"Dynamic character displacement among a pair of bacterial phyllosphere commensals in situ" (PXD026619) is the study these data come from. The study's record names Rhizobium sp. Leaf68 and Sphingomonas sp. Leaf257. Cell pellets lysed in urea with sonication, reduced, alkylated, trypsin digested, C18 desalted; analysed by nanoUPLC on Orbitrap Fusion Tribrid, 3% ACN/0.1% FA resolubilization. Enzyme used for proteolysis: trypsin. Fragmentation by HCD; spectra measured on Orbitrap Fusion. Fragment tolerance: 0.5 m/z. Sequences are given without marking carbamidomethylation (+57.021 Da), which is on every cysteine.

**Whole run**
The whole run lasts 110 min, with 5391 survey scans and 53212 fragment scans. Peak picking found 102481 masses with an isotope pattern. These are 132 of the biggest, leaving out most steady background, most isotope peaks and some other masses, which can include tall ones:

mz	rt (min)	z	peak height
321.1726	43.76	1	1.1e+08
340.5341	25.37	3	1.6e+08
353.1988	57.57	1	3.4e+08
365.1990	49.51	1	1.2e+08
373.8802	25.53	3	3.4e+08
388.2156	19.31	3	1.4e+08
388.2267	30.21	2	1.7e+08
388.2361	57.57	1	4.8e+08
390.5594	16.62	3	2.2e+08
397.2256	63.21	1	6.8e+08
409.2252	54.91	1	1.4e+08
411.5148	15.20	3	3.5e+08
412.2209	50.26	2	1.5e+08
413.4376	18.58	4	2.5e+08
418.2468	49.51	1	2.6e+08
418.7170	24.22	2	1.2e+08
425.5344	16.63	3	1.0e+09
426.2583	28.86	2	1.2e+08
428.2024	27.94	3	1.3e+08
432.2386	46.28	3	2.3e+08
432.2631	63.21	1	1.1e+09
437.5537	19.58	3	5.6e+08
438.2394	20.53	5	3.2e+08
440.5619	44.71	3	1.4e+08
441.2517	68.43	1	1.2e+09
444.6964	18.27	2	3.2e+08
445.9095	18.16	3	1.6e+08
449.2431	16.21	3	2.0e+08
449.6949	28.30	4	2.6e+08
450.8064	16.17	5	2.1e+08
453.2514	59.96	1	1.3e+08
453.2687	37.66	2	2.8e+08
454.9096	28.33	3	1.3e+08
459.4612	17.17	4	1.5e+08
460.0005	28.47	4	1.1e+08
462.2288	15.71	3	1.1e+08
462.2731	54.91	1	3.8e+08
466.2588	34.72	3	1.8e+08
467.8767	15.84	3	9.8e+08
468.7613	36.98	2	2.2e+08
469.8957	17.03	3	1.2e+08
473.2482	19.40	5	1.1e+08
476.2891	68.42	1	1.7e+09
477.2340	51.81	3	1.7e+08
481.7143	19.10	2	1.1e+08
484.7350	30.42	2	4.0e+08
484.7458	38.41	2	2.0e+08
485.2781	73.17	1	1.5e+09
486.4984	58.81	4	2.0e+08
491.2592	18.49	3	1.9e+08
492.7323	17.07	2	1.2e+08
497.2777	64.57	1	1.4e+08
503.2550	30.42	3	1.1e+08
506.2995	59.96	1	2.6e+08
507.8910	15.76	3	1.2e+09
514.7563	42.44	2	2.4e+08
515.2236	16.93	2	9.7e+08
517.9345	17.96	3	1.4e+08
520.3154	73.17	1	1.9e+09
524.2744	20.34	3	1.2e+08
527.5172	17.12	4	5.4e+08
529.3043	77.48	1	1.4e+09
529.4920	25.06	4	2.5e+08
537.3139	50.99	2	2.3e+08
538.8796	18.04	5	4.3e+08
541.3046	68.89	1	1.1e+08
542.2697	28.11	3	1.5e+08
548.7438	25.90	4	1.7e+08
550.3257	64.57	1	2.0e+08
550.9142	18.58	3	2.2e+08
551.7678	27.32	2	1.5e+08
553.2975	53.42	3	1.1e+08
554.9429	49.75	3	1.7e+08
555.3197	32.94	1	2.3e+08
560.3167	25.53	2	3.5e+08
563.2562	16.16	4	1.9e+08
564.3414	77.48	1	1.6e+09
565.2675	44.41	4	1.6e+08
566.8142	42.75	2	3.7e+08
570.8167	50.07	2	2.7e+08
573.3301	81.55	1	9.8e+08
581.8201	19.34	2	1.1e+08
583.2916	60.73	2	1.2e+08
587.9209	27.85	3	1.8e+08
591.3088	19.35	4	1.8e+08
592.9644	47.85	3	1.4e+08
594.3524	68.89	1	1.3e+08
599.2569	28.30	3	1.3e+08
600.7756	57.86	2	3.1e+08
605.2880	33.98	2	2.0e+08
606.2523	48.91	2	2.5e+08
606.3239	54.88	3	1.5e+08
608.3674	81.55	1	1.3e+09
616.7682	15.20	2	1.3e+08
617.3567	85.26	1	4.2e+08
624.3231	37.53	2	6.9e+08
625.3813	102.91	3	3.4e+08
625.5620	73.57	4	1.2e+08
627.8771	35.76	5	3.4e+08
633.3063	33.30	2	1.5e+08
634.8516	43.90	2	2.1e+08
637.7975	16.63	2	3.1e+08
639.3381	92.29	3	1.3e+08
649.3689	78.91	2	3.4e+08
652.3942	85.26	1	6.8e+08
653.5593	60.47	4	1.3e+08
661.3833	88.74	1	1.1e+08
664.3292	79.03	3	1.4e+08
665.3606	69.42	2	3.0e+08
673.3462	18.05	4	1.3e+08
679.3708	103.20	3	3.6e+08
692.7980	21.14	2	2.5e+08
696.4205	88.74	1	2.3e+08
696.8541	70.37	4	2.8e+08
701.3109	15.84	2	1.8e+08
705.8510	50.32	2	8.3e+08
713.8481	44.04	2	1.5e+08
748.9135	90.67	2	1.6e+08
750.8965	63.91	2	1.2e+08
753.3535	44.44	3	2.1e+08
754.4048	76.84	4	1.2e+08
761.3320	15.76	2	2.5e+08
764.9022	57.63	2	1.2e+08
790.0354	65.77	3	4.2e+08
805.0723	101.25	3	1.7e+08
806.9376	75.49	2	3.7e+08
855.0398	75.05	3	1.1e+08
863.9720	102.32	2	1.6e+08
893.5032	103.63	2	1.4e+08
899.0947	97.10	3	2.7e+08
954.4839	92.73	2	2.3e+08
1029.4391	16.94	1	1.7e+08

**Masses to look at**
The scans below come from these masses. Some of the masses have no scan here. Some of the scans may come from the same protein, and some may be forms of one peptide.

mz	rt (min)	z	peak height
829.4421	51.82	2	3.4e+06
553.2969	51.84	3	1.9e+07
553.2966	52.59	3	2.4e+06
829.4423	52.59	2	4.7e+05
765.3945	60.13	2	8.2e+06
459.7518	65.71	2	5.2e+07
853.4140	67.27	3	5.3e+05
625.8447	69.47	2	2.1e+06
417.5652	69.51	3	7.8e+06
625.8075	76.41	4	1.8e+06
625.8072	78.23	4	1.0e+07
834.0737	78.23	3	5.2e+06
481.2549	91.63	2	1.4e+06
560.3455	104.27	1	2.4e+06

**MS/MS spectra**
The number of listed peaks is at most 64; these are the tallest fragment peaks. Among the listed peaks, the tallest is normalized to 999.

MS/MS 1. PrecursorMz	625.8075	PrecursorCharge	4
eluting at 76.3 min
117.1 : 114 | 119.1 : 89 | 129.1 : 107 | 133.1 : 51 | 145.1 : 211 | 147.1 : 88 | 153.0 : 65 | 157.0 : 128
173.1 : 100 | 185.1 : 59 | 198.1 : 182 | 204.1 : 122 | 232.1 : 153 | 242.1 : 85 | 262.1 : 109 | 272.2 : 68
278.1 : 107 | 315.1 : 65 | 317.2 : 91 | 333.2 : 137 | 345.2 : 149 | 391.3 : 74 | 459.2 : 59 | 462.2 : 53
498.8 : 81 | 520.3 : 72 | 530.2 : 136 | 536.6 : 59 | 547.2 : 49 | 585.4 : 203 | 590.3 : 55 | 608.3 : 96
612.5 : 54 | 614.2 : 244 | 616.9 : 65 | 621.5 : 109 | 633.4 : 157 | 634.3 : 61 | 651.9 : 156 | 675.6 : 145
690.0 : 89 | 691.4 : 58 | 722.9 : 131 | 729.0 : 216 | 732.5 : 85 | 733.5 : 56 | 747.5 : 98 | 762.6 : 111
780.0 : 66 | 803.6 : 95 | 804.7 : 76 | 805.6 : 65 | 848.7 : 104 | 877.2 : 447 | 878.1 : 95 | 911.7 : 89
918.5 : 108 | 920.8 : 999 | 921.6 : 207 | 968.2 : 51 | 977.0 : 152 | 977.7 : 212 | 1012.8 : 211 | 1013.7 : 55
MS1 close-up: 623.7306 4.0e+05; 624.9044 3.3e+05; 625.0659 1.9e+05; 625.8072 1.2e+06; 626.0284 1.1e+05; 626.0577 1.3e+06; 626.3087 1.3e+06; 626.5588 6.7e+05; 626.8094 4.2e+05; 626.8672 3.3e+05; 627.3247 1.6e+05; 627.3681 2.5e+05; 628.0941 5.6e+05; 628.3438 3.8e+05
Candidate: GSATCALSGSN[+0.9840]DKFGKDAVLELMK
Conf.: highly likely, 95%
Runners-up: none found
Protein: Elongation factor Tu (tuf, A0A147J9N6, Sphingomonas sanguinis)
Assignments:
117.1 : 114 (a2) | 119.1 : 89 (?) | 129.1 : 107 (y1-H2O) | 133.1 : 51 (?) | 145.1 : 211 (b2) | 147.1 : 88 (y1) | 153.0 : 65 (?) | 157.0 : 128 (?)
173.1 : 100 (?) | 185.1 : 59 (?) | 198.1 : 182 (b3-H2O) | 204.1 : 122 (?) | 232.1 : 153 (?) | 242.1 : 85 (?) | 262.1 : 109 (?) | 272.2 : 68 (?)
278.1 : 107 (y2) | 315.1 : 65 (?) | 317.2 : 91 (b4) | 333.2 : 137 (?) | 345.2 : 149 (?) | 391.3 : 74 (y3) | 459.2 : 59 (b5-H2O) | 462.2 : 53 (?)
498.8 : 81 (y13³⁺) | 520.3 : 72 (y4) | 530.2 : 136 (b6-H2O) | 536.6 : 59 (?) | 547.2 : 49 (?) | 585.4 : 203 (?) | 590.3 : 55 (?) | 608.3 : 96 (?)
612.5 : 54 (?) | 614.2 : 244 (y17³⁺) | 616.9 : 65 (?) | 621.5 : 109 (precursor-H2O⁴⁺) | 633.4 : 157 (y5) | 634.3 : 61 (y5 isotope) | 651.9 : 156 (y18³⁺) | 675.6 : 145 (y19³⁺)
690.0 : 89 (y12²⁺) | 691.4 : 58 (?) | 722.9 : 131 (?) | 729.0 : 216 (y20³⁺) | 732.5 : 85 (y6) | 733.5 : 56 (?) | 747.5 : 98 (y13²⁺) | 762.6 : 111 (y21³⁺)
780.0 : 66 (?) | 803.6 : 95 (y7) | 804.7 : 76 (?) | 805.6 : 65 (?) | 848.7 : 104 (y15²⁺) | 877.2 : 447 (y16²⁺) | 878.1 : 95 (?) | 911.7 : 89 (?)
918.5 : 108 (y8) | 920.8 : 999 (y17²⁺) | 921.6 : 207 (?) | 968.2 : 51 (y18-H2O²⁺) | 977.0 : 152 (y18²⁺) | 977.7 : 212 (?) | 1012.8 : 211 (y19²⁺) | 1013.7 : 55 (?)

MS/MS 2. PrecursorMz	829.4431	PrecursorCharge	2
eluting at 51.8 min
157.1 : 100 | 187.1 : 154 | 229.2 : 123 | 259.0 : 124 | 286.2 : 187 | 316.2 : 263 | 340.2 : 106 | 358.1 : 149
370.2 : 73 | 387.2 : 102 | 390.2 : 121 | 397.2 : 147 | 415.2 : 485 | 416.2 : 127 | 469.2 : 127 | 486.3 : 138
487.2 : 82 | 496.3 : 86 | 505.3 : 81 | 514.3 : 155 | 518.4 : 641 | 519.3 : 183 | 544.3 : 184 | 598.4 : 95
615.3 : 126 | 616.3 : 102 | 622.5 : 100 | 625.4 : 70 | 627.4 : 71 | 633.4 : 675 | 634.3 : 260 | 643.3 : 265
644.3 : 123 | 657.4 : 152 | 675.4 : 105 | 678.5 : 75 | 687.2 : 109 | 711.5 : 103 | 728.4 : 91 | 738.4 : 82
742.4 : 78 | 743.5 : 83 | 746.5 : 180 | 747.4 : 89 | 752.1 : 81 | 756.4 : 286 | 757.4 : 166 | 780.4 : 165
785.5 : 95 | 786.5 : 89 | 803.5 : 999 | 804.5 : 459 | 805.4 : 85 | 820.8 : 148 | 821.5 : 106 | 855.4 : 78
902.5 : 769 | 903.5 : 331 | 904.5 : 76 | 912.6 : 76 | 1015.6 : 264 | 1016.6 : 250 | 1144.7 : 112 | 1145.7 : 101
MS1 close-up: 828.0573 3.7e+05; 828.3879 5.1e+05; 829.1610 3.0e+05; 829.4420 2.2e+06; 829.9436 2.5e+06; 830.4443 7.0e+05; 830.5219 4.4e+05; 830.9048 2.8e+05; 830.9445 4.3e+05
Candidate: VGEEVEIVGINDTRK
Conf.: almost certain, 99%
Runners-up: none found
Protein: Elongation factor Tu (tuf, A0A147J9N6, Sphingomonas sanguinis)
Assignments:
157.1 : 100 (b2) | 187.1 : 154 (?) | 229.2 : 123 (?) | 259.0 : 124 (?) | 286.2 : 187 (b3) | 316.2 : 263 (?) | 340.2 : 106 (?) | 358.1 : 149 (?)
370.2 : 73 (?) | 387.2 : 102 (a4) | 390.2 : 121 (?) | 397.2 : 147 (b4-H2O) | 415.2 : 485 (b4) | 416.2 : 127 (b4 isotope) | 469.2 : 127 (?) | 486.3 : 138 (a5)
487.2 : 82 (?) | 496.3 : 86 (b5-H2O) | 505.3 : 81 (?) | 514.3 : 155 (b5) | 518.4 : 641 (?) | 519.3 : 183 (y4) | 544.3 : 184 (?) | 598.4 : 95 (?)
615.3 : 126 (a6 or y5-H2O) | 616.3 : 102 (?) | 622.5 : 100 (y11²⁺) | 625.4 : 70 (b6-H2O) | 627.4 : 71 (?) | 633.4 : 675 (y5) | 634.3 : 260 (y5 isotope) | 643.3 : 265 (b6)
644.3 : 123 (b6 isotope) | 657.4 : 152 (?) | 675.4 : 105 (?) | 678.5 : 75 (?) | 687.2 : 109 (y12²⁺) | 711.5 : 103 (?) | 728.4 : 91 (y6-H2O or a7) | 738.4 : 82 (b7-H2O)
742.4 : 78 (y13-H2O²⁺) | 743.5 : 83 (?) | 746.5 : 180 (y6) | 747.4 : 89 (y6 isotope) | 752.1 : 81 (?) | 756.4 : 286 (b7) | 757.4 : 166 (b7 isotope) | 780.4 : 165 (?)
785.5 : 95 (y7-H2O) | 786.5 : 89 (?) | 803.5 : 999 (y7) | 804.5 : 459 (y7 isotope) | 805.4 : 85 (?) | 820.8 : 148 (precursor-H2O²⁺) | 821.5 : 106 (?) | 855.4 : 78 (b8)
902.5 : 769 (y8) | 903.5 : 331 (y8 isotope) | 904.5 : 76 (?) | 912.6 : 76 (b9) | 1015.6 : 264 (y9) | 1016.6 : 250 (?) | 1144.7 : 112 (y10) | 1145.7 : 101 (y10 isotope)

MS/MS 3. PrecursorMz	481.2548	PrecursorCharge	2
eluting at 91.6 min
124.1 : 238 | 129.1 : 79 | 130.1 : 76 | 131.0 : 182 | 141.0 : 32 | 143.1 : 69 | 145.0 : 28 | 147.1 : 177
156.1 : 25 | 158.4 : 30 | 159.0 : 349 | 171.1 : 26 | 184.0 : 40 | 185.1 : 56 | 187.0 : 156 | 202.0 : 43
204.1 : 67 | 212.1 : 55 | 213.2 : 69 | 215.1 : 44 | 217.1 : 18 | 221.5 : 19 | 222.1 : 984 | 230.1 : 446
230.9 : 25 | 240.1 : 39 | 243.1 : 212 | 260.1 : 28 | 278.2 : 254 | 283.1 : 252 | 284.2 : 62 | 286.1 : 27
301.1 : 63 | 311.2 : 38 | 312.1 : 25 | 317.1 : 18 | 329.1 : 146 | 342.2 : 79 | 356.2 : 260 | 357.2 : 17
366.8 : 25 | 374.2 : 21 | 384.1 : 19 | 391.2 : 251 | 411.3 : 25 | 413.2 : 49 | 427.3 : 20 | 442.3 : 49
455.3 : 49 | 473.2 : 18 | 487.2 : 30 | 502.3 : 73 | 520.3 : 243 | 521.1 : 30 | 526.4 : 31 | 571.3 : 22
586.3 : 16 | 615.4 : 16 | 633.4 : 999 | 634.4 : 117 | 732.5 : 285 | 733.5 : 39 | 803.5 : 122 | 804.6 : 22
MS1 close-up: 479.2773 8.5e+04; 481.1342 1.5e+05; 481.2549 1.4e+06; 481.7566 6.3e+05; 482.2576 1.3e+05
Compared with scan 1, this peptide measures about 1538.71 Da lighter. Shared peaks include scan 1's y1, y2, y3, y4, y5, y6 and y7.
Candidate: [+43.0058]-DAVLELMK
Conf.: more likely than not, 80%
Runners-up: none found
Protein: Elongation factor Tu (tuf, A0A147J9N6, Sphingomonas sanguinis), if the peptide is right
Assignments:
124.1 : 238 (?) | 129.1 : 79 (y1-H2O) | 130.1 : 76 (?) | 131.0 : 182 (a1) | 141.0 : 32 (?) | 143.1 : 69 (?) | 145.0 : 28 (?) | 147.1 : 177 (y1)
156.1 : 25 (?) | 158.4 : 30 (?) | 159.0 : 349 (b1) | 171.1 : 26 (?) | 184.0 : 40 (?) | 185.1 : 56 (?) | 187.0 : 156 (?) | 202.0 : 43 (a2)
204.1 : 67 (?) | 212.1 : 55 (b2-H2O) | 213.2 : 69 (?) | 215.1 : 44 (?) | 217.1 : 18 (?) | 221.5 : 19 (?) | 222.1 : 984 (?) | 230.1 : 446 (b2)
230.9 : 25 (?) | 240.1 : 39 (?) | 243.1 : 212 (?) | 260.1 : 28 (y2-H2O) | 278.2 : 254 (y2) | 283.1 : 252 (?) | 284.2 : 62 (?) | 286.1 : 27 (?)
301.1 : 63 (a3) | 311.2 : 38 (b3-H2O) | 312.1 : 25 (?) | 317.1 : 18 (?) | 329.1 : 146 (b3) | 342.2 : 79 (?) | 356.2 : 260 (?) | 357.2 : 17 (?)
366.8 : 25 (?) | 374.2 : 21 (y3-NH3) | 384.1 : 19 (?) | 391.2 : 251 (y3) | 411.3 : 25 (?) | 413.2 : 49 (?) | 427.3 : 20 (?) | 442.3 : 49 (b4)
455.3 : 49 (?) | 473.2 : 18 (?) | 487.2 : 30 (?) | 502.3 : 73 (y4-H2O) | 520.3 : 243 (y4) | 521.1 : 30 (y4 isotope) | 526.4 : 31 (?) | 571.3 : 22 (b5)
586.3 : 16 (?) | 615.4 : 16 (y5-H2O) | 633.4 : 999 (y5) | 634.4 : 117 (y5 isotope) | 732.5 : 285 (y6) | 733.5 : 39 (y6 isotope) | 803.5 : 122 (y7) | 804.6 : 22 (y7 isotope)

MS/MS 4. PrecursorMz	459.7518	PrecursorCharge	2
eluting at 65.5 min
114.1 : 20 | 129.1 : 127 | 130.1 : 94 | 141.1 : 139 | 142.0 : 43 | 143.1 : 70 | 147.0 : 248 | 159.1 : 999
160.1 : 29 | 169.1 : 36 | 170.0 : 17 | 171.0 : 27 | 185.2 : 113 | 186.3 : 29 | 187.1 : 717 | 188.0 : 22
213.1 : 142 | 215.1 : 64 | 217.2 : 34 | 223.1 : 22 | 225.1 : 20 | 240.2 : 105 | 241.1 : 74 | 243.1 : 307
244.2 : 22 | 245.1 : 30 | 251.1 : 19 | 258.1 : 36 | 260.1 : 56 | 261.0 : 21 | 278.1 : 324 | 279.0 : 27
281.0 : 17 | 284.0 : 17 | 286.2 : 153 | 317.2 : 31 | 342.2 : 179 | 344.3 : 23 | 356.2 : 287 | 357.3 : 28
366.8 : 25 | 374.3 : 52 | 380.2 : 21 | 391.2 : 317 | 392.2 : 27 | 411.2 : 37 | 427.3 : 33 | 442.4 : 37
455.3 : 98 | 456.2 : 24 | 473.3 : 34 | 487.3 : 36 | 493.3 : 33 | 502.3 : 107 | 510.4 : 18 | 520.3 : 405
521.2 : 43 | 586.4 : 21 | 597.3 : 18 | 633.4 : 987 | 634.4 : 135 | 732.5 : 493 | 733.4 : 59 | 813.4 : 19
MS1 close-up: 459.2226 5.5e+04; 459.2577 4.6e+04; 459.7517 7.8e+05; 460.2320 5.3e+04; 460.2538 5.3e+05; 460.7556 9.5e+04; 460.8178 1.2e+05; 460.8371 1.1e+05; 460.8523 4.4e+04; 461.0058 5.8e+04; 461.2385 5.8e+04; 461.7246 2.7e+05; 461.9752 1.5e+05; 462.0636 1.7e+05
Compared with scan 1, this peptide measures about 1581.71 Da lighter. The peaks in common include scan 1's y1, y2, y3, y4, y5 and y6.
Candidate: DAVLELMK
Conf.: almost certain, 99%
Runners-up: none found
Protein: Elongation factor Tu (tuf, A0A147J9N6, Sphingomonas sanguinis)
Assignments:
114.1 : 20 (?) | 129.1 : 127 (y1-H2O) | 130.1 : 94 (?) | 141.1 : 139 (?) | 142.0 : 43 (?) | 143.1 : 70 (?) | 147.0 : 248 (y1) | 159.1 : 999 (a2)
160.1 : 29 (?) | 169.1 : 36 (b2-H2O) | 170.0 : 17 (?) | 171.0 : 27 (?) | 185.2 : 113 (?) | 186.3 : 29 (?) | 187.1 : 717 (b2) | 188.0 : 22 (?)
213.1 : 142 (?) | 215.1 : 64 (?) | 217.2 : 34 (?) | 223.1 : 22 (?) | 225.1 : 20 (?) | 240.2 : 105 (?) | 241.1 : 74 (?) | 243.1 : 307 (?)
244.2 : 22 (?) | 245.1 : 30 (?) | 251.1 : 19 (?) | 258.1 : 36 (a3) | 260.1 : 56 (y2-H2O) | 261.0 : 21 (?) | 278.1 : 324 (y2) | 279.0 : 27 (?)
281.0 : 17 (?) | 284.0 : 17 (?) | 286.2 : 153 (b3) | 317.2 : 31 (y5²⁺) | 342.2 : 179 (?) | 344.3 : 23 (?) | 356.2 : 287 (?) | 357.3 : 28 (?)
366.8 : 25 (y6²⁺) | 374.3 : 52 (y3-NH3) | 380.2 : 21 (?) | 391.2 : 317 (y3) | 392.2 : 27 (y3 isotope) | 411.2 : 37 (?) | 427.3 : 33 (?) | 442.4 : 37 (?)
455.3 : 98 (?) | 456.2 : 24 (?) | 473.3 : 34 (?) | 487.3 : 36 (?) | 493.3 : 33 (?) | 502.3 : 107 (y4-H2O) | 510.4 : 18 (?) | 520.3 : 405 (y4)
521.2 : 43 (y4 isotope) | 586.4 : 21 (?) | 597.3 : 18 (?) | 633.4 : 987 (y5) | 634.4 : 135 (y5 isotope) | 732.5 : 493 (y6) | 733.4 : 59 (y6 isotope) | 813.4 : 19 (?)

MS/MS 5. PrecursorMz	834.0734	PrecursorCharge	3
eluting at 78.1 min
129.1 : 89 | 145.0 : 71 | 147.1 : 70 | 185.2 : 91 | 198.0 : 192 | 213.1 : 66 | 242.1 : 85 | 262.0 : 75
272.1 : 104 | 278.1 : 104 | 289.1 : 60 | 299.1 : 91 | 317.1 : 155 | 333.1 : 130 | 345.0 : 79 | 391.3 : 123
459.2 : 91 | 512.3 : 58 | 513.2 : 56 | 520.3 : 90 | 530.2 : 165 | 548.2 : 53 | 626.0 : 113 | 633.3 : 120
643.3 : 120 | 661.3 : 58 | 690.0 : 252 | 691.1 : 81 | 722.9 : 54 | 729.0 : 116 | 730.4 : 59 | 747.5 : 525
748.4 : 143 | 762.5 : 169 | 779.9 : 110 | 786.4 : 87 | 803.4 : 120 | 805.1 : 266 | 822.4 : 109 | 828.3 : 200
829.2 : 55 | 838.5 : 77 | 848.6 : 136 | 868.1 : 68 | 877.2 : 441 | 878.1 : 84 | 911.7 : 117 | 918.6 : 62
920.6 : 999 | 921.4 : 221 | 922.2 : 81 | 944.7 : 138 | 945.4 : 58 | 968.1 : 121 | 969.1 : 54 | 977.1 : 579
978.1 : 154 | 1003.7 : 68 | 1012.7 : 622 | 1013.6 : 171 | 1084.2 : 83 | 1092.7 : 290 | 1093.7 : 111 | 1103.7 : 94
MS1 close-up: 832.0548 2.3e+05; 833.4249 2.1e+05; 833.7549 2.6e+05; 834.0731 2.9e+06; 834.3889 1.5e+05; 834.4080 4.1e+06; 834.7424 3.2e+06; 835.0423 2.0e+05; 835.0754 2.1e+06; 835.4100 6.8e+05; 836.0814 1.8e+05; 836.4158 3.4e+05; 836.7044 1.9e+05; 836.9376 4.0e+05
Same neutral mass as scan 1, in a different charge state, but 2 min later. Shared peaks include that scan's y13²⁺, y15²⁺, y16²⁺, y17²⁺, y18²⁺, y19²⁺, y20³⁺ and y21³⁺.
Candidate: GSATCALSGSN[+0.9840]DKFGKDAVLELMK
Conf.: highly likely, 95%
Runners-up: none found
Protein: Elongation factor Tu (tuf, A0A147J9N6, Sphingomonas sanguinis)
Assignments:
129.1 : 89 (y1-H2O) | 145.0 : 71 (b2) | 147.1 : 70 (y1) | 185.2 : 91 (?) | 198.0 : 192 (b3-H2O) | 213.1 : 66 (?) | 242.1 : 85 (?) | 262.0 : 75 (?)
272.1 : 104 (?) | 278.1 : 104 (y2) | 289.1 : 60 (a4) | 299.1 : 91 (b4-H2O) | 317.1 : 155 (b4) | 333.1 : 130 (?) | 345.0 : 79 (?) | 391.3 : 123 (y3)
459.2 : 91 (b5-H2O) | 512.3 : 58 (?) | 513.2 : 56 (?) | 520.3 : 90 (y4) | 530.2 : 165 (b6-H2O) | 548.2 : 53 (b6) | 626.0 : 113 (b13²⁺ or y11²⁺) | 633.3 : 120 (y5)
643.3 : 120 (b7-H2O) | 661.3 : 58 (b7) | 690.0 : 252 (y12²⁺) | 691.1 : 81 (?) | 722.9 : 54 (?) | 729.0 : 116 (y20³⁺) | 730.4 : 59 (b8-H2O) | 747.5 : 525 (y13²⁺)
748.4 : 143 (?) | 762.5 : 169 (y21³⁺) | 779.9 : 110 (?) | 786.4 : 87 (y22³⁺ or y7-NH3) | 803.4 : 120 (y7) | 805.1 : 266 (y14²⁺) | 822.4 : 109 (?) | 828.3 : 200 (precursor-H2O³⁺)
829.2 : 55 (?) | 838.5 : 77 (?) | 848.6 : 136 (y15²⁺) | 868.1 : 68 (y16-H2O²⁺) | 877.2 : 441 (y16²⁺) | 878.1 : 84 (?) | 911.7 : 117 (?) | 918.6 : 62 (y8)
920.6 : 999 (y17²⁺) | 921.4 : 221 (?) | 922.2 : 81 (?) | 944.7 : 138 (?) | 945.4 : 58 (?) | 968.1 : 121 (y18-H2O²⁺) | 969.1 : 54 (?) | 977.1 : 579 (y18²⁺)
978.1 : 154 (?) | 1003.7 : 68 (y19-H2O²⁺) | 1012.7 : 622 (y19²⁺) | 1013.6 : 171 (?) | 1084.2 : 83 (?) | 1092.7 : 290 (y20²⁺) | 1093.7 : 111 (?) | 1103.7 : 94 (y10)

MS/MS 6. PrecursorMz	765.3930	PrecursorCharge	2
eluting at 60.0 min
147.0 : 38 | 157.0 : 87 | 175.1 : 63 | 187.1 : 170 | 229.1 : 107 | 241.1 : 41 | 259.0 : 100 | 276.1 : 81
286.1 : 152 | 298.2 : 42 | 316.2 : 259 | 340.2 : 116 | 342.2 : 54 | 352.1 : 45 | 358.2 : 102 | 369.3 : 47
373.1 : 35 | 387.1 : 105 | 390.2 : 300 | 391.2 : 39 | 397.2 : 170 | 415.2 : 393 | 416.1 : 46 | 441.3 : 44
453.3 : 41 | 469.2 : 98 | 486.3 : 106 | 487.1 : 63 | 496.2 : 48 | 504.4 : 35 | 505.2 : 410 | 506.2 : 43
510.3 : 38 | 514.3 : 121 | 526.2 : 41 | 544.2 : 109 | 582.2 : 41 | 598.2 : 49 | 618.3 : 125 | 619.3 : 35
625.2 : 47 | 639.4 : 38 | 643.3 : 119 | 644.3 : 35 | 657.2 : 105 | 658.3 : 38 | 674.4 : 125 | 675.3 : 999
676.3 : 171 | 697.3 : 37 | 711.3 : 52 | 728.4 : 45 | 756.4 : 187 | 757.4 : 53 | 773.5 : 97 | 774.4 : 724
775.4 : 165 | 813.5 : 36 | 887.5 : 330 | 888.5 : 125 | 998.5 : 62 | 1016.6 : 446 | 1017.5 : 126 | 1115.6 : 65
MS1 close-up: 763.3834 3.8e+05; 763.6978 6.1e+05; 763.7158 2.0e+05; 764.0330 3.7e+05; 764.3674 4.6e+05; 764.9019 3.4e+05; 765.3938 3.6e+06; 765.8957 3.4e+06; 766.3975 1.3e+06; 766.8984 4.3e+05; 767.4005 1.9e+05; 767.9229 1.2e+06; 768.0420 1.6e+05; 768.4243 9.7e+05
Relative to scan 2, the neutral mass is about 128.10 Da lighter. Shared peaks include scan 2's b2, b3, b4, b5 and b6. Shifted by that mass: that scan's y5 to 505.2 (y4 here), y6 to 618.3 (y5 here), y7 to 675.3 (y6 here), y8 to 774.4 (y7 here), y9 to 887.5 (y8 here).
Candidate: VGEEVEIVGINDTR
Conf.: almost certain, 99%
Runners-up: none found
Protein: Elongation factor Tu (tuf, A0A147J9N6, Sphingomonas sanguinis)
Assignments:
147.0 : 38 (?) | 157.0 : 87 (b2) | 175.1 : 63 (y1) | 187.1 : 170 (?) | 229.1 : 107 (?) | 241.1 : 41 (?) | 259.0 : 100 (?) | 276.1 : 81 (y2)
286.1 : 152 (b3) | 298.2 : 42 (?) | 316.2 : 259 (?) | 340.2 : 116 (?) | 342.2 : 54 (?) | 352.1 : 45 (?) | 358.2 : 102 (?) | 369.3 : 47 (?)
373.1 : 35 (y3-H2O) | 387.1 : 105 (?) | 390.2 : 300 (?) | 391.2 : 39 (?) | 397.2 : 170 (b4-H2O) | 415.2 : 393 (b4) | 416.1 : 46 (b4 isotope) | 441.3 : 44 (?)
453.3 : 41 (?) | 469.2 : 98 (?) | 486.3 : 106 (a5) | 487.1 : 63 (?) | 496.2 : 48 (b5-H2O) | 504.4 : 35 (?) | 505.2 : 410 (y4) | 506.2 : 43 (y4 isotope)
510.3 : 38 (?) | 514.3 : 121 (b5) | 526.2 : 41 (?) | 544.2 : 109 (?) | 582.2 : 41 (?) | 598.2 : 49 (?) | 618.3 : 125 (y5) | 619.3 : 35 (y5 isotope)
625.2 : 47 (b6-H2O) | 639.4 : 38 (?) | 643.3 : 119 (b6) | 644.3 : 35 (b6 isotope) | 657.2 : 105 (y6-H2O) | 658.3 : 38 (?) | 674.4 : 125 (?) | 675.3 : 999 (y6)
676.3 : 171 (y6 isotope) | 697.3 : 37 (?) | 711.3 : 52 (?) | 728.4 : 45 (a7) | 756.4 : 187 (?) | 757.4 : 53 (?) | 773.5 : 97 (?) | 774.4 : 724 (y7)
775.4 : 165 (y7 isotope) | 813.5 : 36 (?) | 887.5 : 330 (y8) | 888.5 : 125 (y8 isotope) | 998.5 : 62 (y9-H2O) | 1016.6 : 446 (y9) | 1017.5 : 126 (y9 isotope) | 1115.6 : 65 (y10)

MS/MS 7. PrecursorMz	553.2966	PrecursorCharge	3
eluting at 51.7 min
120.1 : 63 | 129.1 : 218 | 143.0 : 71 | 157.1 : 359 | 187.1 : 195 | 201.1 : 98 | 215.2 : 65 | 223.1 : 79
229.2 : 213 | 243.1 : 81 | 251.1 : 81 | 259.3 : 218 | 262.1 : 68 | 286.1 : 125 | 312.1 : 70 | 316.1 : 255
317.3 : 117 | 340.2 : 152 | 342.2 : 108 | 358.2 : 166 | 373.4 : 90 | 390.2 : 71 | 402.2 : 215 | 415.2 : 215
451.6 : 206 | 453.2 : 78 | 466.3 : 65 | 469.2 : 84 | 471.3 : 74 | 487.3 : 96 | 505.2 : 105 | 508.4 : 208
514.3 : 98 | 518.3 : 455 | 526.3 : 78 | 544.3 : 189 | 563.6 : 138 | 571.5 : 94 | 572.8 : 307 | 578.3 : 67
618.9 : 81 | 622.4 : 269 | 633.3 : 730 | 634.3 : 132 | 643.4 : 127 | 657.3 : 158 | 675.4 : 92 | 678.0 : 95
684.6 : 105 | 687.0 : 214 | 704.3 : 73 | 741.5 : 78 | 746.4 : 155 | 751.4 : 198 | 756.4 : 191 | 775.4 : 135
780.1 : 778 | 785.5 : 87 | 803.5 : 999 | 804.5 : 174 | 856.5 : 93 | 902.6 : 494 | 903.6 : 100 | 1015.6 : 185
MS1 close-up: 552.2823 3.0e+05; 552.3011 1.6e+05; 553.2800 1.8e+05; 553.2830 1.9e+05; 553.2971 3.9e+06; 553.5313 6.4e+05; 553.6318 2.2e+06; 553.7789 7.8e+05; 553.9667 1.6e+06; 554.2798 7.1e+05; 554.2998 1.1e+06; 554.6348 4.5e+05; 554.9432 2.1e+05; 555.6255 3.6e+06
The same neutral mass as scan 2, at another charge and at about the same time. Shared peaks include scan 2's b7, y5, y6, y7, y8, y9, y11²⁺ and y12²⁺.
Candidate: VGEEVEIVGINDTRK
Conf.: highly likely, 95%
Runners-up: none found
Protein: Elongation factor Tu (tuf, A0A147J9N6, Sphingomonas sanguinis)
Assignments:
120.1 : 63 (?) | 129.1 : 218 (a2 or y1-H2O) | 143.0 : 71 (?) | 157.1 : 359 (b2) | 187.1 : 195 (?) | 201.1 : 98 (?) | 215.2 : 65 (?) | 223.1 : 79 (?)
229.2 : 213 (?) | 243.1 : 81 (?) | 251.1 : 81 (?) | 259.3 : 218 (?) | 262.1 : 68 (?) | 286.1 : 125 (b3) | 312.1 : 70 (?) | 316.1 : 255 (?)
317.3 : 117 (?) | 340.2 : 152 (?) | 342.2 : 108 (?) | 358.2 : 166 (?) | 373.4 : 90 (?) | 390.2 : 71 (?) | 402.2 : 215 (y7²⁺) | 415.2 : 215 (b4)
451.6 : 206 (?) | 453.2 : 78 (?) | 466.3 : 65 (?) | 469.2 : 84 (?) | 471.3 : 74 (?) | 487.3 : 96 (?) | 505.2 : 105 (?) | 508.4 : 208 (y9²⁺)
514.3 : 98 (b5) | 518.3 : 455 (?) | 526.3 : 78 (?) | 544.3 : 189 (?) | 563.6 : 138 (?) | 571.5 : 94 (?) | 572.8 : 307 (y10²⁺) | 578.3 : 67 (?)
618.9 : 81 (b12-H2O²⁺) | 622.4 : 269 (y11²⁺) | 633.3 : 730 (y5) | 634.3 : 132 (y5 isotope) | 643.4 : 127 (b6) | 657.3 : 158 (?) | 675.4 : 92 (?) | 678.0 : 95 (?)
684.6 : 105 (?) | 687.0 : 214 (y12²⁺) | 704.3 : 73 (?) | 741.5 : 78 (?) | 746.4 : 155 (y6) | 751.4 : 198 (y13²⁺) | 756.4 : 191 (b7) | 775.4 : 135 (?)
780.1 : 778 (y14²⁺) | 785.5 : 87 (y7-H2O) | 803.5 : 999 (y7) | 804.5 : 174 (y7 isotope) | 856.5 : 93 (?) | 902.6 : 494 (y8) | 903.6 : 100 (y8 isotope) | 1015.6 : 185 (y9)

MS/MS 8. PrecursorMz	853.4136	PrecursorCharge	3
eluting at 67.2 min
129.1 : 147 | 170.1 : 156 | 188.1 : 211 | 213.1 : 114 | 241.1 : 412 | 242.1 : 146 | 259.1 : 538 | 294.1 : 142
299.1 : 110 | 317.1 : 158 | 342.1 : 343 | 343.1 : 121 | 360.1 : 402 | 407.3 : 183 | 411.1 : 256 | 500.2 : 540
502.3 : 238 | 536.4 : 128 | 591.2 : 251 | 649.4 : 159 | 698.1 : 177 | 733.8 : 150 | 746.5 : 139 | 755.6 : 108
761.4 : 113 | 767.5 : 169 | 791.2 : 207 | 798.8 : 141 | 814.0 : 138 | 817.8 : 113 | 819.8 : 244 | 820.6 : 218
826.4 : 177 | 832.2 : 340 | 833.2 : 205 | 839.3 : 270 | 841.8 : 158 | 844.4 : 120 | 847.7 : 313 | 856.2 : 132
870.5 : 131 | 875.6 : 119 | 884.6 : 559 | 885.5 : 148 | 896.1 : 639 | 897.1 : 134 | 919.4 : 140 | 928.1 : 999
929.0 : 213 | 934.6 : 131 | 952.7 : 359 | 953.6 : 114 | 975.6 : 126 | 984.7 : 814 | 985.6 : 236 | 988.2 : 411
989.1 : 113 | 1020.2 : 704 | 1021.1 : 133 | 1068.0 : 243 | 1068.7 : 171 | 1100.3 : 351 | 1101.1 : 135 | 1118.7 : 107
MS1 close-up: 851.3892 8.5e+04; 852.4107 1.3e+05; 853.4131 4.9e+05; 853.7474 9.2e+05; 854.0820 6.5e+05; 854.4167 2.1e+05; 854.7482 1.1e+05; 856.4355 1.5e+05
Candidate: [+43.0058]-GSATCALSGSNDKFGKDAVLELM[+15.9949]K
Conf.: highly likely, 90%
Runners-up: none found
Protein: Elongation factor Tu (tuf, A0A147J9N6, Sphingomonas sanguinis)
Assignments:
129.1 : 147 (y1-H2O) | 170.1 : 156 (b2-H2O) | 188.1 : 211 (b2) | 213.1 : 114 (?) | 241.1 : 412 (b3-H2O) | 242.1 : 146 (?) | 259.1 : 538 (b3) | 294.1 : 142 (y2)
299.1 : 110 (?) | 317.1 : 158 (?) | 342.1 : 343 (b4-H2O) | 343.1 : 121 (?) | 360.1 : 402 (b4) | 407.3 : 183 (y3) | 411.1 : 256 (?) | 500.2 : 540 (?)
502.3 : 238 (b5-H2O) | 536.4 : 128 (?) | 591.2 : 251 (b6) | 649.4 : 159 (y5) | 698.1 : 177 (y12²⁺) | 733.8 : 150 (?) | 746.5 : 139 (?) | 755.6 : 108 (y13²⁺)
761.4 : 113 (?) | 767.5 : 169 (?) | 791.2 : 207 (b8 or y22³⁺) | 798.8 : 141 (?) | 814.0 : 138 (?) | 817.8 : 113 (?) | 819.8 : 244 (?) | 820.6 : 218 (?)
826.4 : 177 (?) | 832.2 : 340 (?) | 833.2 : 205 (?) | 839.3 : 270 (?) | 841.8 : 158 (?) | 844.4 : 120 (?) | 847.7 : 313 (precursor-H2O³⁺) | 856.2 : 132 (y15²⁺)
870.5 : 131 (b17²⁺) | 875.6 : 119 (y16-H2O²⁺) | 884.6 : 559 (y16²⁺) | 885.5 : 148 (?) | 896.1 : 639 (?) | 897.1 : 134 (?) | 919.4 : 140 (?) | 928.1 : 999 (y17²⁺)
929.0 : 213 (?) | 934.6 : 131 (y8) | 952.7 : 359 (?) | 953.6 : 114 (?) | 975.6 : 126 (y18-H2O²⁺) | 984.7 : 814 (y18²⁺) | 985.6 : 236 (?) | 988.2 : 411 (?)
989.1 : 113 (?) | 1020.2 : 704 (y19²⁺) | 1021.1 : 133 (?) | 1068.0 : 243 (?) | 1068.7 : 171 (?) | 1100.3 : 351 (y20²⁺) | 1101.1 : 135 (?) | 1118.7 : 107 (?)

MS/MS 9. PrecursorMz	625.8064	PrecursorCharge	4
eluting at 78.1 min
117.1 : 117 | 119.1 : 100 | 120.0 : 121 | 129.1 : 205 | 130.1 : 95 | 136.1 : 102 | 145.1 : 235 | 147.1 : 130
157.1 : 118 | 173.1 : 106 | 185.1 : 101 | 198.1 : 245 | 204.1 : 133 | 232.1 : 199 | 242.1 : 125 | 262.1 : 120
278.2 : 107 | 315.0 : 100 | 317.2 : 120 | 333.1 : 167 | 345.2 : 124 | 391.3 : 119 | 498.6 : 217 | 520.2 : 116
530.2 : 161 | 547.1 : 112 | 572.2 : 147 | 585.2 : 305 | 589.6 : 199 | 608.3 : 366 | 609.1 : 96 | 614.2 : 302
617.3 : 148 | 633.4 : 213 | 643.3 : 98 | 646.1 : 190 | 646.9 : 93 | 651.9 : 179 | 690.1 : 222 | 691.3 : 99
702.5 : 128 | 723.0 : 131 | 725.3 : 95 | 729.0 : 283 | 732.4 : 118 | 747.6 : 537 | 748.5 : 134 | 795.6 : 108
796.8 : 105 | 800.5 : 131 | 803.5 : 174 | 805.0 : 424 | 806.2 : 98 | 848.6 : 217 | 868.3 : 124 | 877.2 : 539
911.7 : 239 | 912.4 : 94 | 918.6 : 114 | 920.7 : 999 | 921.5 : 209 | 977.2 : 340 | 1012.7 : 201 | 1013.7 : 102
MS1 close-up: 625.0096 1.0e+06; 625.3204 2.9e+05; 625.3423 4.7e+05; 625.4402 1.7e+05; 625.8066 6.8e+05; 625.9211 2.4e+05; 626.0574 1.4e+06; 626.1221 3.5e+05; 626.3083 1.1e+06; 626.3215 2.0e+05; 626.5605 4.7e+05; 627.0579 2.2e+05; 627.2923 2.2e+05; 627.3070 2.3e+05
The same neutral mass as scan 5, at another charge and at about the same time. Shared peaks include scan 5's y12²⁺, y13²⁺, y14²⁺, y15²⁺, y16²⁺, y17²⁺, y18²⁺ and y19²⁺.
Candidate: GSATCALSGSN[+0.9840]DKFGKDAVLELMK
Conf.: highly likely, 85%
Runners-up: none found
Protein: Elongation factor Tu (tuf, A0A147J9N6, Sphingomonas sanguinis)
Assignments:
117.1 : 117 (a2) | 119.1 : 100 (?) | 120.0 : 121 (F immonium) | 129.1 : 205 (y1-H2O) | 130.1 : 95 (?) | 136.1 : 102 (?) | 145.1 : 235 (b2) | 147.1 : 130 (y1)
157.1 : 118 (?) | 173.1 : 106 (?) | 185.1 : 101 (?) | 198.1 : 245 (b3-H2O) | 204.1 : 133 (?) | 232.1 : 199 (?) | 242.1 : 125 (?) | 262.1 : 120 (?)
278.2 : 107 (y2) | 315.0 : 100 (?) | 317.2 : 120 (b4) | 333.1 : 167 (?) | 345.2 : 124 (?) | 391.3 : 119 (y3) | 498.6 : 217 (?) | 520.2 : 116 (y4)
530.2 : 161 (b6-H2O) | 547.1 : 112 (?) | 572.2 : 147 (?) | 585.2 : 305 (y16³⁺) | 589.6 : 199 (?) | 608.3 : 366 (?) | 609.1 : 96 (?) | 614.2 : 302 (y17³⁺)
617.3 : 148 (?) | 633.4 : 213 (y5) | 643.3 : 98 (b7-H2O) | 646.1 : 190 (?) | 646.9 : 93 (?) | 651.9 : 179 (y18³⁺) | 690.1 : 222 (y12²⁺) | 691.3 : 99 (?)
702.5 : 128 (?) | 723.0 : 131 (?) | 725.3 : 95 (?) | 729.0 : 283 (?) | 732.4 : 118 (y6) | 747.6 : 537 (y13²⁺) | 748.5 : 134 (?) | 795.6 : 108 (?)
796.8 : 105 (?) | 800.5 : 131 (?) | 803.5 : 174 (y7) | 805.0 : 424 (y14²⁺) | 806.2 : 98 (?) | 848.6 : 217 (y15²⁺) | 868.3 : 124 (?) | 877.2 : 539 (y16²⁺)
911.7 : 239 (?) | 912.4 : 94 (?) | 918.6 : 114 (y8) | 920.7 : 999 (y17²⁺) | 921.5 : 209 (?) | 977.2 : 340 (y18²⁺) | 1012.7 : 201 (y19²⁺) | 1013.7 : 102 (?)

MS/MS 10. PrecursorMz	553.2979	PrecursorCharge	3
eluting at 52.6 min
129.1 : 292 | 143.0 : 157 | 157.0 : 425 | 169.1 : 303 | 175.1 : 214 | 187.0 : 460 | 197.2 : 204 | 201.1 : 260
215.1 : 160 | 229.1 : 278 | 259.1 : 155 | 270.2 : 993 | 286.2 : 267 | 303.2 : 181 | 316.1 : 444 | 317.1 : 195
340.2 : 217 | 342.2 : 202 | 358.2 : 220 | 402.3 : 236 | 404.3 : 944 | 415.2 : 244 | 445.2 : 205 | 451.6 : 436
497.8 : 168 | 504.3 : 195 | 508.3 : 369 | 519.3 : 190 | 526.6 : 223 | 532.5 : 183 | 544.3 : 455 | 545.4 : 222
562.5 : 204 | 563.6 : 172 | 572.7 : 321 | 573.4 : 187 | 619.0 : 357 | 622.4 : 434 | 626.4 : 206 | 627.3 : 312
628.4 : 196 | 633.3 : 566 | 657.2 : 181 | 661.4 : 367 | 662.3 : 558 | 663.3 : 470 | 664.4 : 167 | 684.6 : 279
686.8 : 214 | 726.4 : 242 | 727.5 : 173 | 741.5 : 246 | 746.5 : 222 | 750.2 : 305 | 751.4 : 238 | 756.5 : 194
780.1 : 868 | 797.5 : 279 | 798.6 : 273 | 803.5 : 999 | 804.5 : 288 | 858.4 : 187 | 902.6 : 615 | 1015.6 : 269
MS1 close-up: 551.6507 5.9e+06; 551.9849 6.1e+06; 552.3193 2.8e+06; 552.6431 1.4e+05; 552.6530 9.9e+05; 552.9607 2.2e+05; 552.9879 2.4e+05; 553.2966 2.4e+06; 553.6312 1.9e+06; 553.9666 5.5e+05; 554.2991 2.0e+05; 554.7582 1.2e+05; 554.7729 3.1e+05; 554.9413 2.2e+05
The same neutral mass as scan 2, in a different charge state. Shared peaks include that scan's y4, y5, y6, y7, y8, y9, y11²⁺ and y12²⁺.
Candidate: VGEEVEIVGINDTRK
Conf.: almost certain, 99%
Runners-up: none found
Protein: Elongation factor Tu (tuf, A0A147J9N6, Sphingomonas sanguinis)
Assignments:
129.1 : 292 (a2 or y1-H2O) | 143.0 : 157 (?) | 157.0 : 425 (b2) | 169.1 : 303 (?) | 175.1 : 214 (?) | 187.0 : 460 (?) | 197.2 : 204 (?) | 201.1 : 260 (?)
215.1 : 160 (?) | 229.1 : 278 (?) | 259.1 : 155 (?) | 270.2 : 993 (?) | 286.2 : 267 (b3) | 303.2 : 181 (y2) | 316.1 : 444 (?) | 317.1 : 195 (?)
340.2 : 217 (?) | 342.2 : 202 (?) | 358.2 : 220 (?) | 402.3 : 236 (y7²⁺) | 404.3 : 944 (y3) | 415.2 : 244 (b4) | 445.2 : 205 (?) | 451.6 : 436 (y8²⁺)
497.8 : 168 (?) | 504.3 : 195 (b10-H2O²⁺) | 508.3 : 369 (y9²⁺) | 519.3 : 190 (y4) | 526.6 : 223 (?) | 532.5 : 183 (?) | 544.3 : 455 (?) | 545.4 : 222 (?)
562.5 : 204 (?) | 563.6 : 172 (?) | 572.7 : 321 (y10²⁺) | 573.4 : 187 (?) | 619.0 : 357 (b12-H2O²⁺) | 622.4 : 434 (y11²⁺) | 626.4 : 206 (?) | 627.3 : 312 (?)
628.4 : 196 (?) | 633.3 : 566 (y5) | 657.2 : 181 (?) | 661.4 : 367 (?) | 662.3 : 558 (?) | 663.3 : 470 (?) | 664.4 : 167 (?) | 684.6 : 279 (?)
686.8 : 214 (y12²⁺) | 726.4 : 242 (?) | 727.5 : 173 (?) | 741.5 : 246 (?) | 746.5 : 222 (y6) | 750.2 : 305 (?) | 751.4 : 238 (?) | 756.5 : 194 (b14²⁺ or b7)
780.1 : 868 (y14²⁺) | 797.5 : 279 (?) | 798.6 : 273 (?) | 803.5 : 999 (y7) | 804.5 : 288 (y7 isotope) | 858.4 : 187 (?) | 902.6 : 615 (y8) | 1015.6 : 269 (y9)

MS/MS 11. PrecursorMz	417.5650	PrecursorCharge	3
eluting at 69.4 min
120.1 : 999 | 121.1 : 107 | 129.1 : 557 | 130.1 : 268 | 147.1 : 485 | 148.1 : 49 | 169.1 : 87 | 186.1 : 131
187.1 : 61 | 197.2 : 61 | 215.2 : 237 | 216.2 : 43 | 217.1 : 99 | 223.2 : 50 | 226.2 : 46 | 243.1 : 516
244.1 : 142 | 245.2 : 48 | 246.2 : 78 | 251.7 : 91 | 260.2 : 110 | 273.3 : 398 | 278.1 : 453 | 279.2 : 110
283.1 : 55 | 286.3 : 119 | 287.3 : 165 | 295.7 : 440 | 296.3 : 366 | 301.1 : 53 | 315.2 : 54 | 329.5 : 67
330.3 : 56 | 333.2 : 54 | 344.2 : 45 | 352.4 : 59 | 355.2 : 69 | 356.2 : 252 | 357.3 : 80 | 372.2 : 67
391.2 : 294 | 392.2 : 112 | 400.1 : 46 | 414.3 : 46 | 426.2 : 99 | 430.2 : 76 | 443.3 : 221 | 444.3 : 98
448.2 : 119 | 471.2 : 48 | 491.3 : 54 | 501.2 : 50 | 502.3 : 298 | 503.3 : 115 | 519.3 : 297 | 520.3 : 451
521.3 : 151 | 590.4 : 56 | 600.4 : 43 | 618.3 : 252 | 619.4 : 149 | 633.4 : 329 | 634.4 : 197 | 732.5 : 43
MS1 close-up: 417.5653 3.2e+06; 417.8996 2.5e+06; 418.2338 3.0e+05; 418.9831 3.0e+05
Against scan 4, this peptide measures about 332.18 Da heavier. The peaks in common include that scan's y1, y2, y3, y4, y5 and y6. Shifted by that mass: that scan's b2 to 519.3 (b5 here), b3 to 618.3 (b6 here).
Candidate: FGKDAVLELMK
Conf.: almost certain, 99%
Runners-up: none found
Protein: Elongation factor Tu (tuf, A0A147J9N6, Sphingomonas sanguinis)
Assignments:
120.1 : 999 (F immonium) | 121.1 : 107 (?) | 129.1 : 557 (y1-H2O) | 130.1 : 268 (?) | 147.1 : 485 (y1) | 148.1 : 49 (?) | 169.1 : 87 (?) | 186.1 : 131 (?)
187.1 : 61 (?) | 197.2 : 61 (?) | 215.2 : 237 (?) | 216.2 : 43 (?) | 217.1 : 99 (?) | 223.2 : 50 (?) | 226.2 : 46 (?) | 243.1 : 516 (?)
244.1 : 142 (?) | 245.2 : 48 (?) | 246.2 : 78 (?) | 251.7 : 91 (?) | 260.2 : 110 (b5²⁺ or y2-H2O) | 273.3 : 398 (?) | 278.1 : 453 (y2) | 279.2 : 110 (?)
283.1 : 55 (?) | 286.3 : 119 (?) | 287.3 : 165 (?) | 295.7 : 440 (?) | 296.3 : 366 (?) | 301.1 : 53 (?) | 315.2 : 54 (b3-H2O) | 329.5 : 67 (?)
330.3 : 56 (?) | 333.2 : 54 (b3) | 344.2 : 45 (?) | 352.4 : 59 (?) | 355.2 : 69 (?) | 356.2 : 252 (?) | 357.3 : 80 (?) | 372.2 : 67 (?)
391.2 : 294 (y3) | 392.2 : 112 (?) | 400.1 : 46 (?) | 414.3 : 46 (?) | 426.2 : 99 (?) | 430.2 : 76 (b4-H2O) | 443.3 : 221 (?) | 444.3 : 98 (?)
448.2 : 119 (b4) | 471.2 : 48 (?) | 491.3 : 54 (?) | 501.2 : 50 (b5-H2O) | 502.3 : 298 (y4-H2O or b5-NH3) | 503.3 : 115 (?) | 519.3 : 297 (b5) | 520.3 : 451 (y4)
521.3 : 151 (y4 isotope) | 590.4 : 56 (?) | 600.4 : 43 (?) | 618.3 : 252 (b6) | 619.4 : 149 (?) | 633.4 : 329 (y5) | 634.4 : 197 (?) | 732.5 : 43 (y6)

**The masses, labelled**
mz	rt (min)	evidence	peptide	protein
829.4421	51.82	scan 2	VGEEVEIVGINDTRK	tuf
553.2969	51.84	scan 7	VGEEVEIVGINDTRK	tuf
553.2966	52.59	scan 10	VGEEVEIVGINDTRK	tuf
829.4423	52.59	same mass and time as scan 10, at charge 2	VGEEVEIVGINDTRK	tuf
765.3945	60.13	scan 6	VGEEVEIVGINDTR	tuf
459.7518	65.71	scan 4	DAVLELMK	tuf
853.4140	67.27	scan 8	[+43.0058]-GSATCALSGSNDKFGKDAVLELM[+15.9949]K	tuf
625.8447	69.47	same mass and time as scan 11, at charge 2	FGKDAVLELMK	tuf
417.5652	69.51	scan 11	FGKDAVLELMK	tuf
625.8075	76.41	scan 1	GSATCALSGSN[+0.9840]DKFGKDAVLELMK	tuf
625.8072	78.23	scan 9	GSATCALSGSN[+0.9840]DKFGKDAVLELMK	tuf
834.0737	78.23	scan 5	GSATCALSGSN[+0.9840]DKFGKDAVLELMK	tuf
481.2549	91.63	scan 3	[+43.0058]-DAVLELMK (uncertain)	tuf, if the peptide is right
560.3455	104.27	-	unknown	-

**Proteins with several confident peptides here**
- Scans 1, 2, 4, 5, 6, 7, 8, 9, 10 and 11: 5 peptides of Elongation factor Tu (tuf, A0A147J9N6, Sphingomonas sanguinis). These scans cover residues 174-197 and 242-256 of its 397 residues. Scan 3 may belong here too.